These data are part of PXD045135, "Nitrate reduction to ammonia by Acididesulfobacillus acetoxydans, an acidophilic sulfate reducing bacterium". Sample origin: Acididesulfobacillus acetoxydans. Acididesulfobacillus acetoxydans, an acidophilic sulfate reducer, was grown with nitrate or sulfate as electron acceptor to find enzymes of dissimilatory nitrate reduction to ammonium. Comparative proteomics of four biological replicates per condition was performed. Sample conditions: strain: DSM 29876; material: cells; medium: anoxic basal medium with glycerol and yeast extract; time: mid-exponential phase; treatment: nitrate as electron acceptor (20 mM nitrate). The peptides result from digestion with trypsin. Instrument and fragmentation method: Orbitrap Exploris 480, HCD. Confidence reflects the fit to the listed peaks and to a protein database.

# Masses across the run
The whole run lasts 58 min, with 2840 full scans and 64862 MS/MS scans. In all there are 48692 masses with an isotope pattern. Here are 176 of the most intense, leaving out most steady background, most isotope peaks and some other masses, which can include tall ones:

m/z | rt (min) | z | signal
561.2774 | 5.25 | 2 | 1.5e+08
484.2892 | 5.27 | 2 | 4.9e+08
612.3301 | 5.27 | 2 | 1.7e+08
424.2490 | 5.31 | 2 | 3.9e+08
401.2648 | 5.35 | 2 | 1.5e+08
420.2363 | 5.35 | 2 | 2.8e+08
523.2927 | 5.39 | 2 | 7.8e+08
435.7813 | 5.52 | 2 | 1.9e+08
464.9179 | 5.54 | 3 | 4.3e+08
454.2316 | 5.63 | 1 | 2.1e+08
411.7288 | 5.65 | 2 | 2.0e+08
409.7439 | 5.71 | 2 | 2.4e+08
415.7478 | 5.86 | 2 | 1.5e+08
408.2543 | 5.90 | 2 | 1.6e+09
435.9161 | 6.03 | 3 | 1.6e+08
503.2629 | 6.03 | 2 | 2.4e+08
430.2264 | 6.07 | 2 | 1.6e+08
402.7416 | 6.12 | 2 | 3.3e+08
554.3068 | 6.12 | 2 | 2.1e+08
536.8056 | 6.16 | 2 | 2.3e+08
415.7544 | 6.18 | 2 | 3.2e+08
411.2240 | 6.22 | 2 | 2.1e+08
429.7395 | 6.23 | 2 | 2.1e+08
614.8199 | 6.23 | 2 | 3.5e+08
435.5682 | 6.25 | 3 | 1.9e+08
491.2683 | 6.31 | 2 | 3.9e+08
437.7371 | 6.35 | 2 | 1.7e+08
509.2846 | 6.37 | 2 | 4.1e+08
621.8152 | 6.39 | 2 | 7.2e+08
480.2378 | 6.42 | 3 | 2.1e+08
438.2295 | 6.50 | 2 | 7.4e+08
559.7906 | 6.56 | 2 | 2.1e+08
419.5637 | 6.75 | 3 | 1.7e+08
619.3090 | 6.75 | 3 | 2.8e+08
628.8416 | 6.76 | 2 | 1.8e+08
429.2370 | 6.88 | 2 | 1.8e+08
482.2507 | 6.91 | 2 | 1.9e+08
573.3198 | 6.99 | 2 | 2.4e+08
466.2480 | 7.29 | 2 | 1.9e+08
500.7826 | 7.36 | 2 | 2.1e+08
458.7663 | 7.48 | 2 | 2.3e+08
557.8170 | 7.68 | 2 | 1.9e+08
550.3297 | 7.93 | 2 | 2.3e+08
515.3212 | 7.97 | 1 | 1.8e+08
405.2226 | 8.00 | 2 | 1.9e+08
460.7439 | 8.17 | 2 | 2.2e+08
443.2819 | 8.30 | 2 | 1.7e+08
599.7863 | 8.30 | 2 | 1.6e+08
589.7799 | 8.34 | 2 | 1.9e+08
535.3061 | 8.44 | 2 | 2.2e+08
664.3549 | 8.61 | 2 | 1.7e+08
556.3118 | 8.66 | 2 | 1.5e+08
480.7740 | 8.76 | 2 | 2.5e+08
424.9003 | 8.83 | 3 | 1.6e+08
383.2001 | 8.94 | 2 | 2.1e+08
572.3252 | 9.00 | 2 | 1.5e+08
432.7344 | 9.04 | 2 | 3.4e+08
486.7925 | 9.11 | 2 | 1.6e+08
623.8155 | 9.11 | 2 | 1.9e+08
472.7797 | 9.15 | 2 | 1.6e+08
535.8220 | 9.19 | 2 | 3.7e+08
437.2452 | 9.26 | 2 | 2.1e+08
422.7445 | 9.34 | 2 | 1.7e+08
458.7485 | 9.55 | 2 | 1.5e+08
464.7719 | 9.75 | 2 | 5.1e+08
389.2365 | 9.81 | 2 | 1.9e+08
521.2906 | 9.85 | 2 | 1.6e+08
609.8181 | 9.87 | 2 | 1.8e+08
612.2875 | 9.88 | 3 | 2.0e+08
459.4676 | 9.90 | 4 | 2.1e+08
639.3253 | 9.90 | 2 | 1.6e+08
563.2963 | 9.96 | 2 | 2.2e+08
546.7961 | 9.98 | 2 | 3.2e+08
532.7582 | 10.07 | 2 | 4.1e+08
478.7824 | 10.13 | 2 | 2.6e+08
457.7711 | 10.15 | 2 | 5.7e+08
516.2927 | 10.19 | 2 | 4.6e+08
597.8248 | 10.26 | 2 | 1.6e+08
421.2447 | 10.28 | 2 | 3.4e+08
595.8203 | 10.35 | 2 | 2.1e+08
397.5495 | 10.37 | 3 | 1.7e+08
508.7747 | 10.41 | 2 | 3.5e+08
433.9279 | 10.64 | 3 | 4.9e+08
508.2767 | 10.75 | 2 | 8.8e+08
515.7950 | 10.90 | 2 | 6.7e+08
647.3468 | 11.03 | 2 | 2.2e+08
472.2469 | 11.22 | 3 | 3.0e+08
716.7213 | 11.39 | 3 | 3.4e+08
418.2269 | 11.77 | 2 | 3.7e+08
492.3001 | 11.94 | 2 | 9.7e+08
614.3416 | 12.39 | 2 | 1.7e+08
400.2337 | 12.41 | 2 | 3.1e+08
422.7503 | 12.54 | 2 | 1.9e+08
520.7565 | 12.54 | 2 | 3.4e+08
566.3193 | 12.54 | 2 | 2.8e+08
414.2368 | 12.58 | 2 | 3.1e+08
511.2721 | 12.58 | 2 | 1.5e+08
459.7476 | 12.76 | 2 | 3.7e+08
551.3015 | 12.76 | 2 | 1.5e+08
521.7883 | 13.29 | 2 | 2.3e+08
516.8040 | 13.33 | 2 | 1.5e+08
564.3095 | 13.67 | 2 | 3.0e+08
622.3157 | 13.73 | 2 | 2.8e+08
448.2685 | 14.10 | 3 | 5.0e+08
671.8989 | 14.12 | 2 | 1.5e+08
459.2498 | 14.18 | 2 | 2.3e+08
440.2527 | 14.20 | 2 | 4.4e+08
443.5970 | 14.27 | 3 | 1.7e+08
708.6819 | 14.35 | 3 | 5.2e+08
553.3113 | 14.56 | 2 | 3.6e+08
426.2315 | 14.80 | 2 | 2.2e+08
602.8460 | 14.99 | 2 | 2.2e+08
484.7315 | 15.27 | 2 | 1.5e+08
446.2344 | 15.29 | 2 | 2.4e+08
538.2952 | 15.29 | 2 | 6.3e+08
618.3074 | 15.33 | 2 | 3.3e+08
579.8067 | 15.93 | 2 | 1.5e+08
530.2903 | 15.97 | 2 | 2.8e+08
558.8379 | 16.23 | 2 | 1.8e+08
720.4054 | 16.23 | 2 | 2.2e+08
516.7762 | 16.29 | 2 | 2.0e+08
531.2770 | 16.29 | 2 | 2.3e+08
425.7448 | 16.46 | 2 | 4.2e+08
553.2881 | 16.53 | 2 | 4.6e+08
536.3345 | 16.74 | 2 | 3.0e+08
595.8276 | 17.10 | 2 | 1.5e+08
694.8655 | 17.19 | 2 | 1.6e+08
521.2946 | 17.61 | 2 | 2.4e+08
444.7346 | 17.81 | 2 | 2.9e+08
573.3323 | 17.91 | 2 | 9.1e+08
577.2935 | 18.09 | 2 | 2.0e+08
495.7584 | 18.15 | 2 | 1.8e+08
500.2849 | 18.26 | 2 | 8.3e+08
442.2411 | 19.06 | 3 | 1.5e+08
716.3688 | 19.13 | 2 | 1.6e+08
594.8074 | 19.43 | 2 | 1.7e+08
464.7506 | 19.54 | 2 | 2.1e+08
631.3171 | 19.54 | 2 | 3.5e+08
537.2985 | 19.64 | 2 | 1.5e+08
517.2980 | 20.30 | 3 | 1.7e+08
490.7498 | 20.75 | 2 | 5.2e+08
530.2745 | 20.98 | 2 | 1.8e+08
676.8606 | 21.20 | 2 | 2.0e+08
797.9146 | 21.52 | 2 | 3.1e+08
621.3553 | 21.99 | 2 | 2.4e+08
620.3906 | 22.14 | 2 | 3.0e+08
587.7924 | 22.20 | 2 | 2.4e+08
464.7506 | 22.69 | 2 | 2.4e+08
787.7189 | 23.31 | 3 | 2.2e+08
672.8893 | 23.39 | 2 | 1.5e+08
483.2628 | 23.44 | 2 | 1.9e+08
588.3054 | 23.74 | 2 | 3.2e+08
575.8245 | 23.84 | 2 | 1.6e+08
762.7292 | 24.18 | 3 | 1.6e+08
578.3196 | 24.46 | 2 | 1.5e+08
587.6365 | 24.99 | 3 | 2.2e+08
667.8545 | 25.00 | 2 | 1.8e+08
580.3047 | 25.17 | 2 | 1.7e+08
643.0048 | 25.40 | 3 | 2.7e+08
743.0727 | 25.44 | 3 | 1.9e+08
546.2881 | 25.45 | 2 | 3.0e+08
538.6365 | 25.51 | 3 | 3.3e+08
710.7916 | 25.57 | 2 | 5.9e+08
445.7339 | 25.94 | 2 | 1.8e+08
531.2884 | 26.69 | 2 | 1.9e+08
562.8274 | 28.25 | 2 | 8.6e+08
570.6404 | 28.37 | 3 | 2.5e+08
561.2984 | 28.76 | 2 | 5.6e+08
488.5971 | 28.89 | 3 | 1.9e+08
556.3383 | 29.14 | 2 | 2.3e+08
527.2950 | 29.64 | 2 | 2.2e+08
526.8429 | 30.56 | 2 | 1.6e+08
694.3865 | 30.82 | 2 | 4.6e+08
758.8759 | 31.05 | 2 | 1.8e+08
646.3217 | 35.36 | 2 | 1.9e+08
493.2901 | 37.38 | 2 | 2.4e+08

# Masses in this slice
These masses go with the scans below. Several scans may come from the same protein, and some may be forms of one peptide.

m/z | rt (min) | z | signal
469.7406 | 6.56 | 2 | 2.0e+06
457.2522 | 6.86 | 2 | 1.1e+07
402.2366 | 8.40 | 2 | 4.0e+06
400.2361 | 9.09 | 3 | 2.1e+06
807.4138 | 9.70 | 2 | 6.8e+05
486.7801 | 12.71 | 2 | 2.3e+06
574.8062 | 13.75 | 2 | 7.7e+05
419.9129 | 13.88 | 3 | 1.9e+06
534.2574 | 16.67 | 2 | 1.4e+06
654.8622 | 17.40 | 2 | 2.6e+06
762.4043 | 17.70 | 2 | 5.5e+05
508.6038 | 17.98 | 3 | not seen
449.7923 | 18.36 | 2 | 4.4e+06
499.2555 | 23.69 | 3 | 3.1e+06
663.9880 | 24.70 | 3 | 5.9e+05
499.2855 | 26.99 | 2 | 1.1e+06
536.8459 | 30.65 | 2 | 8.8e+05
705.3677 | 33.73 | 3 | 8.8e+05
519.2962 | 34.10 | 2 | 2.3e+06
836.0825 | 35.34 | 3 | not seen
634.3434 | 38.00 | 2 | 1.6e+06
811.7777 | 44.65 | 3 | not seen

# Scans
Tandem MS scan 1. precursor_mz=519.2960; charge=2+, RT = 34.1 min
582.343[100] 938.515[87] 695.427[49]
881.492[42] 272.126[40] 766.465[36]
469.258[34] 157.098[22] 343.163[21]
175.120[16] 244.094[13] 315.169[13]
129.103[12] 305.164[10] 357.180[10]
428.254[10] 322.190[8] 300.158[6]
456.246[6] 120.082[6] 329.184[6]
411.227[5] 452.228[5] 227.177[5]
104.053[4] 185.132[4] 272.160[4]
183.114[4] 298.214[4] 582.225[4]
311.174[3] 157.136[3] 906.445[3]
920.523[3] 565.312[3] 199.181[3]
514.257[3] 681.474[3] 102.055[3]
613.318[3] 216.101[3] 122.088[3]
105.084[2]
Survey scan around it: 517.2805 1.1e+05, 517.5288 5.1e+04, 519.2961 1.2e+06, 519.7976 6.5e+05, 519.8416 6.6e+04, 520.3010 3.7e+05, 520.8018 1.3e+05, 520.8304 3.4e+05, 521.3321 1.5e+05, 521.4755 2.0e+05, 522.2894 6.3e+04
Peak assignments:
y1	175.120
y2	322.190
y3	469.258
y4	582.343
y5	695.427
y6	766.465
y7	881.492
y8	938.515
b2	157.098
b3	272.126
b4	343.163
b5	456.246
y2-NH3	305.164
y3-NH3	452.228
y4-NH3	565.312
a2	129.103
a4	315.169
a5	428.254
internal-IL-CO	199.181
internal-IL	227.177
internal-GDA	244.094
internal-AIL	298.214
internal-DAI	300.158
internal-GDAI	357.180
F immonium	120.082
Candidates:
  VGDAILFFR, very high

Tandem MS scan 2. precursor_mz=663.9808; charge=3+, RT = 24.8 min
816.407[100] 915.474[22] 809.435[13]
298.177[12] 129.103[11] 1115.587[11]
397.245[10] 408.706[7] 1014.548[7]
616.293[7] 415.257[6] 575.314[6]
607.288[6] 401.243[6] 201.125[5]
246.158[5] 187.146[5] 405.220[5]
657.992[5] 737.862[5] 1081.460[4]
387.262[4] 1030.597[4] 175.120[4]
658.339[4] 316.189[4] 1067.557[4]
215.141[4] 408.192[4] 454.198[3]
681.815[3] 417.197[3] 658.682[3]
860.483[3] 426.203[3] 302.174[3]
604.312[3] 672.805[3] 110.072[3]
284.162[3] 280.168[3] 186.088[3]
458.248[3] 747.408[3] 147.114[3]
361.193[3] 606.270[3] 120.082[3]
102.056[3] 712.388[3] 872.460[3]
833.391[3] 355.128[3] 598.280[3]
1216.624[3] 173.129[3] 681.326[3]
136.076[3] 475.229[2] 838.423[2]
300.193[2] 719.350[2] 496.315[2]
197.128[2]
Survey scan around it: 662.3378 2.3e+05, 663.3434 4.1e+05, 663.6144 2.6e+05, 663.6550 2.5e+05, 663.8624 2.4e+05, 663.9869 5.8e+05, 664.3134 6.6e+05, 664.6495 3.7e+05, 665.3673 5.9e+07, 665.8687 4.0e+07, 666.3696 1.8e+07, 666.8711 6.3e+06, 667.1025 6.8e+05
Peak assignments: none
Candidates: not identified

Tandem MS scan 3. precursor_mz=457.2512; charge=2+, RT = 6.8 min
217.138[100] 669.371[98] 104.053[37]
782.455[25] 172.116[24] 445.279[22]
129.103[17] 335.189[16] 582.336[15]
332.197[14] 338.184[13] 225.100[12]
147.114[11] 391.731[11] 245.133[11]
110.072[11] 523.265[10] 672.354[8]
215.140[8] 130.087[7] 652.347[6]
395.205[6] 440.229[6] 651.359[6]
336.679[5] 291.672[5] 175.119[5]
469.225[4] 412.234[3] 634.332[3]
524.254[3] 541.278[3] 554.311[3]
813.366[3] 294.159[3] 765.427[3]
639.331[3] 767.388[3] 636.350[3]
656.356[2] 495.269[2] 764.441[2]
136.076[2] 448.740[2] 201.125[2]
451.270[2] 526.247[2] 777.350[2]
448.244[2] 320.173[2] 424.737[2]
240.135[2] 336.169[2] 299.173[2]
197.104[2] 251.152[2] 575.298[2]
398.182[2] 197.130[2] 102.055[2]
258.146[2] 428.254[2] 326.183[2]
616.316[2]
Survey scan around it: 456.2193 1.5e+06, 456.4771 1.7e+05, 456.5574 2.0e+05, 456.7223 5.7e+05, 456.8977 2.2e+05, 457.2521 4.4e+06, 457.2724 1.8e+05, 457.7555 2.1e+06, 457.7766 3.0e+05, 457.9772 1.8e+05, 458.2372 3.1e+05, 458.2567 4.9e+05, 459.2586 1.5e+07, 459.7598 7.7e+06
Peak assignments:
y1	147.114
y3	332.197
y4	445.279
y5	582.336
y5 2+	291.672
y6	669.371
y6 2+	335.189
y7	782.455
y7 2+	391.731
b2	245.133
b4	469.225
b6	639.331
b6 2+	320.173
b7	767.388
y1-H2O	129.103
y1-NH3	130.087
y2-NH3	258.146
y4-NH3	428.254
y6-H2O	651.359
y6-NH3	652.347
y6-H2O 2+	326.183
y7-H2O	764.441
y7-NH3	765.427
a2	217.138
prec-H2O 2+	448.244
prec-NH3 2+	448.740
internal-SH-CO	197.104
internal-IS	201.125
internal-SH	225.100
internal-HL	251.152
internal-LGQ	299.173
internal-ISH	338.184
internal-SHLG	395.205
internal-ISHL	451.270
M immonium	104.053
H immonium	110.072
Candidates:
  MISHLGQK, very high

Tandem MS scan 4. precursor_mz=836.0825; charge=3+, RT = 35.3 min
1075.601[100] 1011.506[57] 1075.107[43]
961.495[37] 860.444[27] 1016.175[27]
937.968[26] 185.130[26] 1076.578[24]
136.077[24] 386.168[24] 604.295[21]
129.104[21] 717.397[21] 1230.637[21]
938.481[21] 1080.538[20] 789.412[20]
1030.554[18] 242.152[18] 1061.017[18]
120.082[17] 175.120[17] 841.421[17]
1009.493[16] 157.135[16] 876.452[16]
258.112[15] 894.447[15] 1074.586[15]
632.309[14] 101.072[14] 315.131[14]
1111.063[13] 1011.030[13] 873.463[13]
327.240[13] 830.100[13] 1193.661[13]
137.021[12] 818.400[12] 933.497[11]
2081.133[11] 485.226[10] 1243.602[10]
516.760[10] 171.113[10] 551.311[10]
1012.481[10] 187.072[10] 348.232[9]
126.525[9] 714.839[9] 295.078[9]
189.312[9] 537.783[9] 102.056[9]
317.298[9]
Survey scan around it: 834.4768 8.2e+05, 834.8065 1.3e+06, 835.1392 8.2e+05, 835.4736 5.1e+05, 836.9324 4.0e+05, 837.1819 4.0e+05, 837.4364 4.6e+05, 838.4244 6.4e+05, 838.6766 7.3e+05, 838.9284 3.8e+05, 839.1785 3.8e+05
Peak assignments:
y6	604.295
y8	789.412
y9	860.444
y11	1030.554
y13	1230.637
y19 2+	937.968
y20 2+	1011.506
y21 2+	1061.017
b3	258.112
b4	386.168
b5	485.226
b6	632.309
y1-H2O	129.104
a2	101.072
internal-AGL	242.152
internal-GEQ	315.131
E immonium	102.056
F immonium	120.082
Candidates:
  AGEQVFGMDDLIEAGLAGKPSSADK, high

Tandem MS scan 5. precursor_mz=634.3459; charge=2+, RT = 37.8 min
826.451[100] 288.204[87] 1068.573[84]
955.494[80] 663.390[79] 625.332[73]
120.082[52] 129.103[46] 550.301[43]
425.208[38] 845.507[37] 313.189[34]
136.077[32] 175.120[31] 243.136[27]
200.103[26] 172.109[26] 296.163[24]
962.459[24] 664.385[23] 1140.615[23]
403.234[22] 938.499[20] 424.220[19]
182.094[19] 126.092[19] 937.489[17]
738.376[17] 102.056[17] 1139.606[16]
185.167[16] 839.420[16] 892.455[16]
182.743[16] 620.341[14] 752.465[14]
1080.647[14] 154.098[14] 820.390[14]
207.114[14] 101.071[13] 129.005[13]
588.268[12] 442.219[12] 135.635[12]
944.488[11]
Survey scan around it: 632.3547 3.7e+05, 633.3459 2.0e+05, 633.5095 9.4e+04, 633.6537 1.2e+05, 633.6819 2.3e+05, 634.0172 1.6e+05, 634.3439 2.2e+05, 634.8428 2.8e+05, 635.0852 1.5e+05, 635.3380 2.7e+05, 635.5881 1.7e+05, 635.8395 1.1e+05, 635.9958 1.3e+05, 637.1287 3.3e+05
Peak assignments:
y1	175.120
y2	288.204
y3	403.234
y4	550.301
y5	663.390
y6	826.451
y7	955.494
y8	1068.573
y9	1139.606
b2	200.103
b3	313.189
y7-H2O	937.489
b2-H2O	182.094
b3-NH3	296.163
b4-H2O	424.220
b4-NH3	425.208
b5-NH3	588.268
b8-H2O	962.459
a1	101.071
a2	172.109
prec-H2O 2+	625.332
internal-LE	243.136
E immonium	102.056
F immonium	120.082
Y immonium	136.077
y7-H2O iso1	938.499
y9 iso1	1140.615
Candidates:
  QALEYLFDLR, high

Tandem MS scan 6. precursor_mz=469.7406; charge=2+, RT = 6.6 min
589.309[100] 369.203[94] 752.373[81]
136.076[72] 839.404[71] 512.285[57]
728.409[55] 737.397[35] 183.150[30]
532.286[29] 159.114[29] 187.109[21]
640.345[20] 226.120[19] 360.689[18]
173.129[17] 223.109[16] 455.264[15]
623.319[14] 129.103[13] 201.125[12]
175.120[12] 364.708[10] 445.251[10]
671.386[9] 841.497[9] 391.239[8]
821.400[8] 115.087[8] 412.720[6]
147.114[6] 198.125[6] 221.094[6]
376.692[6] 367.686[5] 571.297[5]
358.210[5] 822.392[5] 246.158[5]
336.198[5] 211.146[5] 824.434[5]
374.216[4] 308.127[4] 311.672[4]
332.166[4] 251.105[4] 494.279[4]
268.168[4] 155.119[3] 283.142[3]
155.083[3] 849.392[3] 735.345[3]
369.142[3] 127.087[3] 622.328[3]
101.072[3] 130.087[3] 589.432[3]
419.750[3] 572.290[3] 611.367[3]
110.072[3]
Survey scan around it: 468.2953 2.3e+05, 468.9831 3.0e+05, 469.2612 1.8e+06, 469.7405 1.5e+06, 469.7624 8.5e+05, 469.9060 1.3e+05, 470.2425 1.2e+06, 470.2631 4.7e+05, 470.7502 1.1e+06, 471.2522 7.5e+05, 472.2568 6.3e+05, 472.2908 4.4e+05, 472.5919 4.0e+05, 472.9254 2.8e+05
Peak assignments:
y1	175.120
y2	246.158
y3	374.216
y4	445.251
y5	532.286
y6	589.309
y7	752.373
y7 2+	376.692
y8	839.404
b2	187.109
y6-H2O	571.297
y7-NH3	735.345
y7-H2O 2+	367.686
y8-H2O	821.400
b3-H2O	332.166
a2	159.114
internal-YG	221.094
internal-SY-CO	223.109
internal-SY	251.105
internal-SYG	308.127
Q immonium	101.072
Y immonium	136.076
Candidates:
  VSYGSAQAR, very high
Likely also present: LSPQGPPGGK (2+), giving y1 147.114, b2 201.125, y4 358.210, y5 455.264, y6 512.285, y7 640.345, y8 737.397, y9 824.434

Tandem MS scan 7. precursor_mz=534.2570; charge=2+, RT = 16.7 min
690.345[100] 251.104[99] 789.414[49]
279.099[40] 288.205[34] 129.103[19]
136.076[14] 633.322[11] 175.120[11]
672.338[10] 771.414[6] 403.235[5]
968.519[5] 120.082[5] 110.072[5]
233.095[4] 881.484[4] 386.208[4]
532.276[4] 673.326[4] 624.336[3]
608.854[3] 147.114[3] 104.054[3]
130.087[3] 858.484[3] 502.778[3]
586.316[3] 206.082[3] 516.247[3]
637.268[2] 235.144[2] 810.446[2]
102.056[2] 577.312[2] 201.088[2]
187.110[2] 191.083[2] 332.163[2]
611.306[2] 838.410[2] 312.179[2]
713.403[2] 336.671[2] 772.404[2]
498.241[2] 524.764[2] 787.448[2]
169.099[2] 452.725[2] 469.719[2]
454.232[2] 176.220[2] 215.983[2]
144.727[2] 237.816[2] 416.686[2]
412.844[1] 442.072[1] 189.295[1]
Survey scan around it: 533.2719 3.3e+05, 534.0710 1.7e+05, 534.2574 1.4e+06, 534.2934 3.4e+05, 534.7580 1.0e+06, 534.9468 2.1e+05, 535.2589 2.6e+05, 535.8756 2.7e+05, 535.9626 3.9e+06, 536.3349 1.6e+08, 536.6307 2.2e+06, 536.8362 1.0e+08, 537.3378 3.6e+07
Peak assignments:
y1	175.120
y2	288.205
y3	403.235
y4	532.276
y5	633.322
y6	690.345
y7	789.414
b2	279.099
y3-NH3	386.208
y6-H2O	672.338
y6-H2O 2+	336.671
a2	251.104
E immonium	102.056
Y immonium	136.076
Candidates:
  DYVGTEDLR, very high

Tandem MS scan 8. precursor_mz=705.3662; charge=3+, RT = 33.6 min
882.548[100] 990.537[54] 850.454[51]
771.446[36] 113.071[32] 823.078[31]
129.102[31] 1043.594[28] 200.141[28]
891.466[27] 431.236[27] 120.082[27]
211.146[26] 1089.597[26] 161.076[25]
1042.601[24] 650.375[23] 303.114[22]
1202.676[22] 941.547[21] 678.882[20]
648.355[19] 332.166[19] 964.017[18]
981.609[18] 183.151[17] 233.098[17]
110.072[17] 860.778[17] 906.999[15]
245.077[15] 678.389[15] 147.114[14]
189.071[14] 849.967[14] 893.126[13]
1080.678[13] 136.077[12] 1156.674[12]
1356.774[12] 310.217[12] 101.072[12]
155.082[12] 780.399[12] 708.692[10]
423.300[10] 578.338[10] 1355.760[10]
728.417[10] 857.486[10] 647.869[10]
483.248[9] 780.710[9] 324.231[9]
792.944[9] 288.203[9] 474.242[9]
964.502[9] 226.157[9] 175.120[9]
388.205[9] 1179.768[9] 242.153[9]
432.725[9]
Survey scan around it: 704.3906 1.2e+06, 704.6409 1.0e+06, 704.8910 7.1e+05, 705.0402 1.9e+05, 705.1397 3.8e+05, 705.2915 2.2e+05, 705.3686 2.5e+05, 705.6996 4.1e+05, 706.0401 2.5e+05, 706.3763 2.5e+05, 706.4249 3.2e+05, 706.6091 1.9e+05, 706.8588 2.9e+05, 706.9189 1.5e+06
Peak assignments:
y1	175.120
y2	288.203
y6	771.446
y8	941.547
y9	1042.601
y10 2+	578.338
y12	1355.760
y12 2+	678.389
y15 2+	849.967
b2	189.071
b3	303.114
a2	161.076
y12 iso1	1356.774
Candidates:
  GMNIDEVAELTGLPKEEIR, very high

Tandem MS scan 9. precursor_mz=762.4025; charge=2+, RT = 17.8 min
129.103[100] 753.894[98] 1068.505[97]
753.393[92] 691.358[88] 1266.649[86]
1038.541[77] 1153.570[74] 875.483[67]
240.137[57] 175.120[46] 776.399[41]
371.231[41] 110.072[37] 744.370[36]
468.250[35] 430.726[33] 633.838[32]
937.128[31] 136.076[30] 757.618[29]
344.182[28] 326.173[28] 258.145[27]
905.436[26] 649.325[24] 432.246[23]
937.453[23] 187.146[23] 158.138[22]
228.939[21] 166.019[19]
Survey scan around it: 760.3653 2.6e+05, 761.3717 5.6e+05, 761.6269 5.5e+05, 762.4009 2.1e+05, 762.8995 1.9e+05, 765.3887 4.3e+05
Peak assignments:
y1	175.120
y6	691.358
y8	875.483
y9	1038.541
y10	1153.570
y11	1266.649
y11 2+	633.838
b2	258.145
b3	371.231
b5	649.325
b2-H2O	240.137
b4-H2O	468.250
prec-H2O 2+	753.393
prec-NH3 2+	753.894
Y immonium	136.076
Candidates:
  EKLDYIAGMAEKR, very high
Likely also present: ITEIYEGTSEVQR (2+), giving b3 344.182, y7 776.399, y8 905.436, y9 1068.505

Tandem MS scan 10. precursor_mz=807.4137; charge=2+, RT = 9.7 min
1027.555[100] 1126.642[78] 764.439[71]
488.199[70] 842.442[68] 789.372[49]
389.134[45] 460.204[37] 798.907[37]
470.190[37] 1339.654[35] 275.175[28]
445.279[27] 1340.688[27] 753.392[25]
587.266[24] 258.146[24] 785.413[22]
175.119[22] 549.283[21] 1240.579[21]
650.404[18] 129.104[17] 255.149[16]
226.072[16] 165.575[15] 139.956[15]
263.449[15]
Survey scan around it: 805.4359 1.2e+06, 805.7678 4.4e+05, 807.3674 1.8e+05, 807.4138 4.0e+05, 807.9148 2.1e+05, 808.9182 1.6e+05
Peak assignments:
y2	275.175
y4	445.279
y7	785.413
y8	842.442
y10	1027.555
y11	1126.642
b4	389.134
b5	488.199
b6	587.266
b13	1240.579
b14	1339.654
y1-H2O	129.104
y2-NH3	258.146
b5-H2O	470.190
a5	460.204
prec-NH3 2+	798.907
Candidates:
  GSEDVVGKGPQDAVQK, very high

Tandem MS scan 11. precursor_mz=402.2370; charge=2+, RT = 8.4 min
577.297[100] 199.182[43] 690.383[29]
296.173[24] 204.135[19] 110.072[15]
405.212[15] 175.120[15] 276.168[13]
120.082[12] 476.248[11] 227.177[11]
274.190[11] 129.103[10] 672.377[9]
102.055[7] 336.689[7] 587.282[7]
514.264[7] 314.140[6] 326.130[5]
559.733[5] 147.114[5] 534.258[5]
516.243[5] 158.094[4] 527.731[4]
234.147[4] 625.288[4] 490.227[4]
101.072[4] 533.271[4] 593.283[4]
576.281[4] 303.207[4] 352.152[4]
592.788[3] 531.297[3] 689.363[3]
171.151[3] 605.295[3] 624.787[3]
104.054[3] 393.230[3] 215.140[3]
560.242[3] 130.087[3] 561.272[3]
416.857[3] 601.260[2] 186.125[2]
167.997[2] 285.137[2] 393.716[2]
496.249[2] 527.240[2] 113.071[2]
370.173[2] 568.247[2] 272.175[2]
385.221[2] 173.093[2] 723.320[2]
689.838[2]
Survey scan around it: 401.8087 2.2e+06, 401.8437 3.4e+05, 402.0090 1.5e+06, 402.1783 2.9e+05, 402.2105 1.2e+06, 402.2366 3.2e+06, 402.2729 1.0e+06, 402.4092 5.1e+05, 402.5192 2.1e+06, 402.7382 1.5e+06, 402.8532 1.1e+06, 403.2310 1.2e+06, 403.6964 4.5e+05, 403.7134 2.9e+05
Peak assignments:
y1	175.120
y2	276.168
y3	405.212
y4	476.248
y5	577.297
y6	690.383
b2	227.177
y1-NH3	158.094
y6-H2O	672.377
y6-H2O 2+	336.689
a2	199.182
prec-H2O 2+	393.230
internal-TA	173.093
internal-LT	215.140
E immonium	102.055
Candidates:
  ILTAETR, very high
Likely also present: GMHFQAEGNSK (3+), giving y1 147.114, y2 234.147, b3 326.130, y5 534.258, b5 601.260, y6 605.295

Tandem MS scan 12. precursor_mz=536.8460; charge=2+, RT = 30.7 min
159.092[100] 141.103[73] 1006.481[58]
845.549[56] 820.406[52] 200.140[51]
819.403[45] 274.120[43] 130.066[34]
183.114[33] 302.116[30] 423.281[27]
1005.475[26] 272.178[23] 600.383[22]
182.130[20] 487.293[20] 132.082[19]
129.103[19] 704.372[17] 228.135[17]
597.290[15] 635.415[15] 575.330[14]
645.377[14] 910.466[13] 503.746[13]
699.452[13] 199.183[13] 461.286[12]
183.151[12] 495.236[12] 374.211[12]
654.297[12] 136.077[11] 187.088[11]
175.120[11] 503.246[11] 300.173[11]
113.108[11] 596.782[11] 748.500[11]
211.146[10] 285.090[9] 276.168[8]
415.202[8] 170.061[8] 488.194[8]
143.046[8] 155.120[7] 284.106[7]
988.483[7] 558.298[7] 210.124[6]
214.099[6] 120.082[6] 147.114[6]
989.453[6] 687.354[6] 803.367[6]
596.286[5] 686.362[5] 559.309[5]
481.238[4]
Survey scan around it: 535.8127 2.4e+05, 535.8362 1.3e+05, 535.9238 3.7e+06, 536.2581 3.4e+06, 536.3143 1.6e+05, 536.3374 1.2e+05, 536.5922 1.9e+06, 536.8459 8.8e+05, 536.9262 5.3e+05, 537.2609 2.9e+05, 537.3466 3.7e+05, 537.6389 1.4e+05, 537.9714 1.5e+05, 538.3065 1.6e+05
Peak assignments:
y1	147.114
y5	635.415
y6	748.500
y7	845.549
y7 2+	423.281
b2	228.135
y1-H2O	129.103
b2-H2O	210.124
a2	200.140
Y immonium	136.077
Candidates:
  QVPLYLIVK, high
Likely also present: IWDWWDENGKTR (3+), giving y1 175.120, y2 276.168, b2 300.173, b3 415.202, y4 461.286, y5 575.330, y6 704.372, y7 819.403, y8 1005.475

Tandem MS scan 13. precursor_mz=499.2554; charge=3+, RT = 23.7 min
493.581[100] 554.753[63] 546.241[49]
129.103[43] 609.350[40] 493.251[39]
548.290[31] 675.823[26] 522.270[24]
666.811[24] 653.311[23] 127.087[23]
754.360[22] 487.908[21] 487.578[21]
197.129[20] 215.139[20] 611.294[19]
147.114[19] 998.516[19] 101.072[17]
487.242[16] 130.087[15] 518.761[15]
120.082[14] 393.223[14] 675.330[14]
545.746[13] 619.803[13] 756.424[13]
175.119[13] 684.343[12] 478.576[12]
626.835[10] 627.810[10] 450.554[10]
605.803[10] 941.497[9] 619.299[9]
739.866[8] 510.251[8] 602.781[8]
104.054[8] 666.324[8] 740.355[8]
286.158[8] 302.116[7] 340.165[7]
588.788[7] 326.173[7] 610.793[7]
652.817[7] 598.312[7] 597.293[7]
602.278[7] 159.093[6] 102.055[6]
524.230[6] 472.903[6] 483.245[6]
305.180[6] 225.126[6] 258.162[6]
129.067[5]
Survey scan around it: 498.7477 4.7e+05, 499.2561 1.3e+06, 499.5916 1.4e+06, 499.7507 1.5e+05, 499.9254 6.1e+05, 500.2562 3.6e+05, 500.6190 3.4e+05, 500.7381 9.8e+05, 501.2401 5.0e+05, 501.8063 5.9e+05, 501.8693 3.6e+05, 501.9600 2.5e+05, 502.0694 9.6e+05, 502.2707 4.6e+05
Peak assignments:
y1	175.119
y5	609.350
y5 2+	305.180
y6	756.424
y9	941.497
y10	998.516
y11 2+	548.290
y12 2+	605.803
b2	286.158
y12-NH3 2+	597.293
a2	258.162
prec-H2O 3+	493.251
prec-NH3 3+	493.581
internal-PGGGA	340.165
F immonium	120.082
W immonium	159.093
Candidates:
  VWDPGGGAFPSHLR, very high
Likely also present: ELTMEFAR (2+), giving y3 393.223, y4 522.270, y5 653.311, y6 754.360

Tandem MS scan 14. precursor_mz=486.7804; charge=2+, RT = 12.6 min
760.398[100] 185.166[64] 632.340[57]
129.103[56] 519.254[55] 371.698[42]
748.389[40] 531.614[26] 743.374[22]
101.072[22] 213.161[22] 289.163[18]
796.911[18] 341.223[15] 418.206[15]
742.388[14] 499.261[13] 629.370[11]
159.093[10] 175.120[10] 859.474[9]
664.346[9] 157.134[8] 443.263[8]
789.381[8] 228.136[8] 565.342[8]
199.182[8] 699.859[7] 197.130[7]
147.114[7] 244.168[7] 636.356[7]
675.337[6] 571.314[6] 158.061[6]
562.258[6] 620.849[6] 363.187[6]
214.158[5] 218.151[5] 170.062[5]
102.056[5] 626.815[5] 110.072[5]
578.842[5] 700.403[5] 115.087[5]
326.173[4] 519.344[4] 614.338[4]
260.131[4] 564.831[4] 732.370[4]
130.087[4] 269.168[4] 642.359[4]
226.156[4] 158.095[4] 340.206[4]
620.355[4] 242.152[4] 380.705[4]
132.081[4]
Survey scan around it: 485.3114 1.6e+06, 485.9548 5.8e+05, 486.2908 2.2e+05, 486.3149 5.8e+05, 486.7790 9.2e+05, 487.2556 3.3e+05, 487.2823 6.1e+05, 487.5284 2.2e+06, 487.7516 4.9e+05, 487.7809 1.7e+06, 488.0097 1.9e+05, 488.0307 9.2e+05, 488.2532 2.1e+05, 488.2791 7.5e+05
Peak assignments:
y1	175.120
y3	289.163
y4	418.206
y5	519.254
y5 2+	260.131
y6	632.340
y7	760.398
y7 2+	380.705
y8	859.474
b2	213.161
b3	341.223
y1-NH3	158.095
y6-H2O	614.338
y7-H2O	742.388
y7-NH3	743.374
y7-H2O 2+	371.698
a2	185.166
internal-QL-CO	214.158
internal-VQ	228.136
internal-QL	242.152
Q immonium	101.072
E immonium	102.056
Candidates:
  LVQLTEGGR, very high

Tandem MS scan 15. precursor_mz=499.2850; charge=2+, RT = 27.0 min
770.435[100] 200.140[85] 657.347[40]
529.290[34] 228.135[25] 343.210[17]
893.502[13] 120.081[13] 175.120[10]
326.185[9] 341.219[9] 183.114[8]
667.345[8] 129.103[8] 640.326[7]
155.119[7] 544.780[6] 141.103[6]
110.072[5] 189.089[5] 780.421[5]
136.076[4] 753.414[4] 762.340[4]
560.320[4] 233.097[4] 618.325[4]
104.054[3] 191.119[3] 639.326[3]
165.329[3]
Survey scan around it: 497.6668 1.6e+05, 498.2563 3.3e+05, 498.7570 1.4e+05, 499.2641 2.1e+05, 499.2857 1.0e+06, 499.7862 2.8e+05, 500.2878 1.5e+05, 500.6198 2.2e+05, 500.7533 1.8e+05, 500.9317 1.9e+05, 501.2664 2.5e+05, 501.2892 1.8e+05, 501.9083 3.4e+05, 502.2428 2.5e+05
Peak assignments:
y1	175.120
y3	343.210
y4	529.290
y5	657.347
y6	770.435
b2	228.135
b3	341.219
y3-NH3	326.185
y5-NH3	640.326
y6-NH3	753.414
a2	200.140
Candidates:
  NILQWPAR, very high

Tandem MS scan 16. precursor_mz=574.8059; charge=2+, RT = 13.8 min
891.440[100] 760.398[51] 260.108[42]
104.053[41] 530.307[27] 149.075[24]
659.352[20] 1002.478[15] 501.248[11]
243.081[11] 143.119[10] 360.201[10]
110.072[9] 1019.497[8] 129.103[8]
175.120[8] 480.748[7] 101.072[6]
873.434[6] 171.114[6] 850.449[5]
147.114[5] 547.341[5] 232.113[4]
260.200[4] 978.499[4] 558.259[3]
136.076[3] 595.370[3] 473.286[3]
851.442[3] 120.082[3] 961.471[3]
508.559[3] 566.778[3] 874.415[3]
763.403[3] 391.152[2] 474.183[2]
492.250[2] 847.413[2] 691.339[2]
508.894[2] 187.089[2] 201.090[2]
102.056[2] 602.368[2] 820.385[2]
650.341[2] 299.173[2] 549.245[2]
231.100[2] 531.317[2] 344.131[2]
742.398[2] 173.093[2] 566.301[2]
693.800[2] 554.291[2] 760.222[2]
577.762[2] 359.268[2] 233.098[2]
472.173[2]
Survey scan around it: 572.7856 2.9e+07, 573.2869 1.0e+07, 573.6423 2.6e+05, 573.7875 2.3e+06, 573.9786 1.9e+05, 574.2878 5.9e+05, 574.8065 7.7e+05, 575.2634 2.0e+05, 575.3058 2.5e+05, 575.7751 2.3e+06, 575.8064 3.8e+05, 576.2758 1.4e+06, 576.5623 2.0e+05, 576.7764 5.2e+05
Peak assignments:
y1	147.114
y2	260.200
y3	359.268
y7	763.403
y8	850.449
y9	978.499
b2	171.114
b3	299.173
b6	558.259
y1-H2O	129.103
y4-NH3	473.286
y9-NH3	961.471
y9-H2O 2+	480.748
a2	143.119
prec-NH3 2+	566.301
Q immonium	101.072
M immonium	104.053
Candidates:
  AVQSGDTMVLK, very high
Likely also present: MQMTEGIANR (2+), giving y1 175.120, b2 260.108, y3 360.201, b3 391.152, y5 530.307, y6 659.352, y7 760.398, y8 891.440, y9 1019.497

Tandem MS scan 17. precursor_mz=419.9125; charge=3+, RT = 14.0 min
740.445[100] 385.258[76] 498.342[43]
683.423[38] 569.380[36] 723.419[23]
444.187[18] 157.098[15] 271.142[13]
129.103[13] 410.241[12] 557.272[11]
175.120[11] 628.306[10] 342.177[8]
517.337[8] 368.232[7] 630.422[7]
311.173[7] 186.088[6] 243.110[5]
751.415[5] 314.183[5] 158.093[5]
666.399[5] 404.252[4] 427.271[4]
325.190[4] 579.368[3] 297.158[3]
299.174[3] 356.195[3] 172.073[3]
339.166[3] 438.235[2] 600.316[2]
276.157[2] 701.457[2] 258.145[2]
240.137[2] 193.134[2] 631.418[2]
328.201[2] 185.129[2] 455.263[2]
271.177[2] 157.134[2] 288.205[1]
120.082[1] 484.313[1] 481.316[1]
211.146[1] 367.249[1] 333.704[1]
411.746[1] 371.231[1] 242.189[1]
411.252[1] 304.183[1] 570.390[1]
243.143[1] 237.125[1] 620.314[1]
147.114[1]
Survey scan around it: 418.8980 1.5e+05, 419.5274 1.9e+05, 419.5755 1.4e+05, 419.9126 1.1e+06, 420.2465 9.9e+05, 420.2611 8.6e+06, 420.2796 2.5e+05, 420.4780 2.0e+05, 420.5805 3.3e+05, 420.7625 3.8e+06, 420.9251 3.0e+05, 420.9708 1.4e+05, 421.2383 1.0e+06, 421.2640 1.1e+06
Peak assignments:
y1	147.114
y2	276.157
y3	404.252
y4	517.337
y5	630.422
y6	701.457
b4	444.187
b5	557.272
b6	628.306
y1-H2O	129.103
y2-H2O	258.145
a6	600.316
Candidates:
  RGDDLALLKEK, high
Likely also present: VGNALPLR (2+), giving b2 157.098, y1 175.120, b3 271.142, y2 288.205, b4 342.177, y3 385.258, b5 455.263, y4 498.342, y5 569.380, y6 683.423, y7 740.445

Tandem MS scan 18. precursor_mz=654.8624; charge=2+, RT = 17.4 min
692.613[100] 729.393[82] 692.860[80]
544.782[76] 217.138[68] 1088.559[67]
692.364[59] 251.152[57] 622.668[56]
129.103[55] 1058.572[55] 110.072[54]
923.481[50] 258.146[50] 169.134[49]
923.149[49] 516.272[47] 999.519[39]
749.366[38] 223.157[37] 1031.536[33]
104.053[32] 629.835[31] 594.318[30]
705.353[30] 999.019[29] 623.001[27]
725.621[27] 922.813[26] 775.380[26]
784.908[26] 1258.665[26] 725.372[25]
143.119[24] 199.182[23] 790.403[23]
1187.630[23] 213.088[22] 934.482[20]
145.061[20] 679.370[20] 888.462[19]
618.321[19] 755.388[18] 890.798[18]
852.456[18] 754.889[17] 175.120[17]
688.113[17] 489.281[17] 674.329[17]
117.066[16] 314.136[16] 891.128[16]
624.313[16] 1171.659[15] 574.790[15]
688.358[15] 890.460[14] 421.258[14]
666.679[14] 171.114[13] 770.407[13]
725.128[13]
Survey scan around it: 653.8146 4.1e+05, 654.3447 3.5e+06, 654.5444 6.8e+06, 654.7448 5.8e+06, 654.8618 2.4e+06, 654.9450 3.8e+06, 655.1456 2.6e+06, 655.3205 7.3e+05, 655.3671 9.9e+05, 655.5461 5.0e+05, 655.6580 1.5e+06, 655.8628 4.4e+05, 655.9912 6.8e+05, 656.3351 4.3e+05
Peak assignments:
y7	674.329
y8	775.380
y9	888.462
y11	1058.572
y12	1171.659
b2	251.152
b4	421.258
y1-H2O	129.103
y3-NH3	258.146
b11-NH3	1088.559
b11-NH3 2+	544.782
a2	223.157
M immonium	104.053
H immonium	110.072
Candidates:
  HLGIITGPNMAGK, high
Likely also present: SGIIMPDTAKEKPQEGEVVAVGPGKMEKGER (5+), giving b2 145.061, y1 175.120, y4 489.281, y5 618.321, y6 749.366, y8 934.482, y9 1031.536, y11 1187.630, y12 1258.665

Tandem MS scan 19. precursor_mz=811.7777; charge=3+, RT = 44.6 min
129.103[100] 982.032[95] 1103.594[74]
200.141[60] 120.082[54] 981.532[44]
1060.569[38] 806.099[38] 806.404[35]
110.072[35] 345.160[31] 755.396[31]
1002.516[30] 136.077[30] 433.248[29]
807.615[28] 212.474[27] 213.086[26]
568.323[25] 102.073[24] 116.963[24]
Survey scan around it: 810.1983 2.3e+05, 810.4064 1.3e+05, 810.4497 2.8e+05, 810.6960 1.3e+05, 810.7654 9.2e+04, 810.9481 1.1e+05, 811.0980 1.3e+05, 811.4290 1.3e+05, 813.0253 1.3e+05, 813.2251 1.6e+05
Peak assignments: none
Candidates: no confident match

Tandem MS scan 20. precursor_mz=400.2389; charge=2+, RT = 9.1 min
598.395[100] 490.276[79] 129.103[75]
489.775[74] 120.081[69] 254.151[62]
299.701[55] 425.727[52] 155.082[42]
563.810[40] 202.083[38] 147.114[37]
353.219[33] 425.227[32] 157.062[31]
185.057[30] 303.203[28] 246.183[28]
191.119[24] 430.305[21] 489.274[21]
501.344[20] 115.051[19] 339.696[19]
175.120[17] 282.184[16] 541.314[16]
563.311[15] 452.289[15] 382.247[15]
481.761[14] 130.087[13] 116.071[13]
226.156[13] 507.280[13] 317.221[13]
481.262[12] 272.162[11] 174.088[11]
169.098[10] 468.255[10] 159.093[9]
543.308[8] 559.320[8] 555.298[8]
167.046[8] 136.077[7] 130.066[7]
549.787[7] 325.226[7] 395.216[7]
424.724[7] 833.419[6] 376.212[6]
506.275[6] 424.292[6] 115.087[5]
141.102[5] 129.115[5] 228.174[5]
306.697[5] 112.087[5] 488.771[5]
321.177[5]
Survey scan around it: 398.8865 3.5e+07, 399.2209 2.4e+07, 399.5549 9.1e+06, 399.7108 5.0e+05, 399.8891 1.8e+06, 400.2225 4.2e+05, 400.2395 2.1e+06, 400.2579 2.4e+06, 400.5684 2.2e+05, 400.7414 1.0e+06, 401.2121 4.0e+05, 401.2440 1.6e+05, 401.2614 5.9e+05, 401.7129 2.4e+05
Peak assignments:
y1	147.114
y2	246.183
y3	317.221
y4	430.305
y5	501.344
y6	598.395
y6 2+	299.701
b2	202.083
y1-H2O	129.103
y1-NH3	130.087
y2-H2O	228.174
b2-NH3	185.057
a2	174.088
internal-PAL	282.184
internal-PALA	353.219
internal-PALAV	452.289
Candidates:
  SNPALAVK, very high

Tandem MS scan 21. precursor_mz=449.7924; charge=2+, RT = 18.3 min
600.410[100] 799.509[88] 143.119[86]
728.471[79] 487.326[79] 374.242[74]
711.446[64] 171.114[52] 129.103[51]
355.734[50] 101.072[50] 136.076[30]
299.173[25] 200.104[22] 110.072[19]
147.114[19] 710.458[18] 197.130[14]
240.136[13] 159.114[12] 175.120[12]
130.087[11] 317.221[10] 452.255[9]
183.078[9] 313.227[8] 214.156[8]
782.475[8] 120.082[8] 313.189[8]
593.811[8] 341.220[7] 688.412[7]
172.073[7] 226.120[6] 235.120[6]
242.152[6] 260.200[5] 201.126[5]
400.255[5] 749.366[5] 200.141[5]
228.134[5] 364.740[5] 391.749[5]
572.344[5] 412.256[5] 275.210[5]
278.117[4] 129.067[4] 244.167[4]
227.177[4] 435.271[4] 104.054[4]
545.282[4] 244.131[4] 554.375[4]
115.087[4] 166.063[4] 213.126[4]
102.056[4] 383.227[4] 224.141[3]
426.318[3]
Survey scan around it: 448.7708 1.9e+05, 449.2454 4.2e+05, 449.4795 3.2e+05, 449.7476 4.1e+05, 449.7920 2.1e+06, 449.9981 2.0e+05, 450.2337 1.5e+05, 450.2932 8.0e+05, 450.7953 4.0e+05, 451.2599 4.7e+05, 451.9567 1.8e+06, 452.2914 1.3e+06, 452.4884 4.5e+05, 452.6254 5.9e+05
Peak assignments:
y1	147.114
y2	260.200
y3	317.221
y4	374.242
y5	487.326
y5 2+	244.167
y6	600.410
y7	728.471
y7 2+	364.740
y8	799.509
y8 2+	400.255
b2	171.114
b3	299.173
b4	412.256
y1-H2O	129.103
y1-NH3	130.087
y7-NH3	711.446
y8-NH3	782.475
y8-NH3 2+	391.749
a2	143.119
internal-AQ	200.104
internal-QI-CO	214.156
internal-II	227.177
internal-IGG	228.134
internal-QI	242.152
internal-AQI	313.189
internal-IIGG	341.220
Q immonium	101.072
Candidates:
  VAQIIGGLK, very high

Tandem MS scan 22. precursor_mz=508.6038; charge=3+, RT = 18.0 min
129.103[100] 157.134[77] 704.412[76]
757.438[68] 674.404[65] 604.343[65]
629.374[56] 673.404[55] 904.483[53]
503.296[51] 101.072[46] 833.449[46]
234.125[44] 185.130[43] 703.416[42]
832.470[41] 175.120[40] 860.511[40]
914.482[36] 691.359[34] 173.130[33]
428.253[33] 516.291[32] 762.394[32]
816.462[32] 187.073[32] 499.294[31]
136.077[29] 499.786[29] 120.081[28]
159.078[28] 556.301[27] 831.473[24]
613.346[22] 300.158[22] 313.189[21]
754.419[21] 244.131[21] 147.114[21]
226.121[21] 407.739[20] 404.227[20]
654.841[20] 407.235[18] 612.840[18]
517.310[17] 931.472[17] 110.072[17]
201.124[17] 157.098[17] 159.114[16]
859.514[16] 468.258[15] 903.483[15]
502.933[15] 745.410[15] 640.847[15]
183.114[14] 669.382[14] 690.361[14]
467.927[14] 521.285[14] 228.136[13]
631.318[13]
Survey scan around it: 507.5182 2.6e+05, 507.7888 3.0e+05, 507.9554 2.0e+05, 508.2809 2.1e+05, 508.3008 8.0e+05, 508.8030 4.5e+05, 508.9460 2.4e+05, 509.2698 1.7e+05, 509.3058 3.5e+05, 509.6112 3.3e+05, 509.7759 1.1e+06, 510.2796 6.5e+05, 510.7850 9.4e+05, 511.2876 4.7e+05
Peak assignments:
y1	175.120
y4	503.296
y6	691.359
b7	833.449
b5-H2O	631.318
prec-NH3 3+	502.933
Y immonium	136.077
Candidates:
  EKLDYIAGMAEKR, high

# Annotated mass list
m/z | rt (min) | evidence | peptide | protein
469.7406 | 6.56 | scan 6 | VSYGSAQAR | mutS
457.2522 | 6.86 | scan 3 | MISHLGQK | RmlC-like jelly roll fold (A0A8S0Y3Z5)
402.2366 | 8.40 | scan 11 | ILTAETR | mutS
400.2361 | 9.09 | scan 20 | SNPALAVK | RmlC-like jelly roll fold (A0A8S0Y3Z5)
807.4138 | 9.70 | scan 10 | GSEDVVGKGPQDAVQK | Acyl-CoA N-acyltransferase (A0A8S0WDV5)
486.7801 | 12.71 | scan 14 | LVQLTEGGR | RmlC-like jelly roll fold (A0A8S0Y3Z5)
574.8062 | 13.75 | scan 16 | AVQSGDTMVLK | Acyl-CoA N-acyltransferase (A0A8S0WDV5)
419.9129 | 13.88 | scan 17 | RGDDLALLKEK | mutS
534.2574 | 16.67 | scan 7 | DYVGTEDLR | mutS
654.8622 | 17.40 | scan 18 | HLGIITGPNMAGK | mutS
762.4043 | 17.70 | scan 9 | EKLDYIAGMAEKR | rnmV
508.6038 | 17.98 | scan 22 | EKLDYIAGMAEKR | rnmV
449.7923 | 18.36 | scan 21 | VAQIIGGLK | RmlC-like jelly roll fold (A0A8S0Y3Z5)
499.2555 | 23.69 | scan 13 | VWDPGGGAFPSHLR | Acyl-CoA N-acyltransferase (A0A8S0WDV5)
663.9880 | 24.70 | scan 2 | unlabelled | -
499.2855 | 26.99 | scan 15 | NILQWPAR | Acyl-CoA N-acyltransferase (A0A8S0WDV5)
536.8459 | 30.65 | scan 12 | QVPLYLIVK | Acyl-CoA N-acyltransferase (A0A8S0WDV5)
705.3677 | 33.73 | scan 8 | GMNIDEVAELTGLPKEEIR | Rpn family recombination-promoting nuclease/putative transposase (A0A8S0X2Z1)
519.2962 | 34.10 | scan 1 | VGDAILFFR | mutS
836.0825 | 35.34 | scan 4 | AGEQVFGMDDLIEAGLAGKPSSADK | rnmV
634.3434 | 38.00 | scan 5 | QALEYLFDLR | mutS
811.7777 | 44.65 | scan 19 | unlabelled | -

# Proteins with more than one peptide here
- Scans 1, 5, 6, 7, 11, 17 and 18: 7 peptides of DNA mismatch repair protein MutS (mutS, A0A8S0WGJ1). These scans cover residues 16-24, 193-201, 344-352, 384-394, 501-507, 597-609 and 831-840 of its 848 residues.
- Scans 3, 14, 20 and 21: 4 peptides of RmlC-like jelly roll fold (DEACI_1730, A0A8S0Y3Z5). These scans cover residues 60-68, 118-133 and 194-202 of its 230 residues.
- Scans 4, 9 and 22: 2 peptides of Ribonuclease M5 (rnmV, A0A8S0XUZ1). These scans cover residues 37-49 and 117-141 of its 211 residues.
- Scans 10, 12, 13, 15 and 16: 5 peptides of Acyl-CoA N-acyltransferase (DEACI_0218, A0A8S0WDV5). These scans cover residues 82-92, 174-181, 289-304, 375-388 and 396-404 of its 429 residues.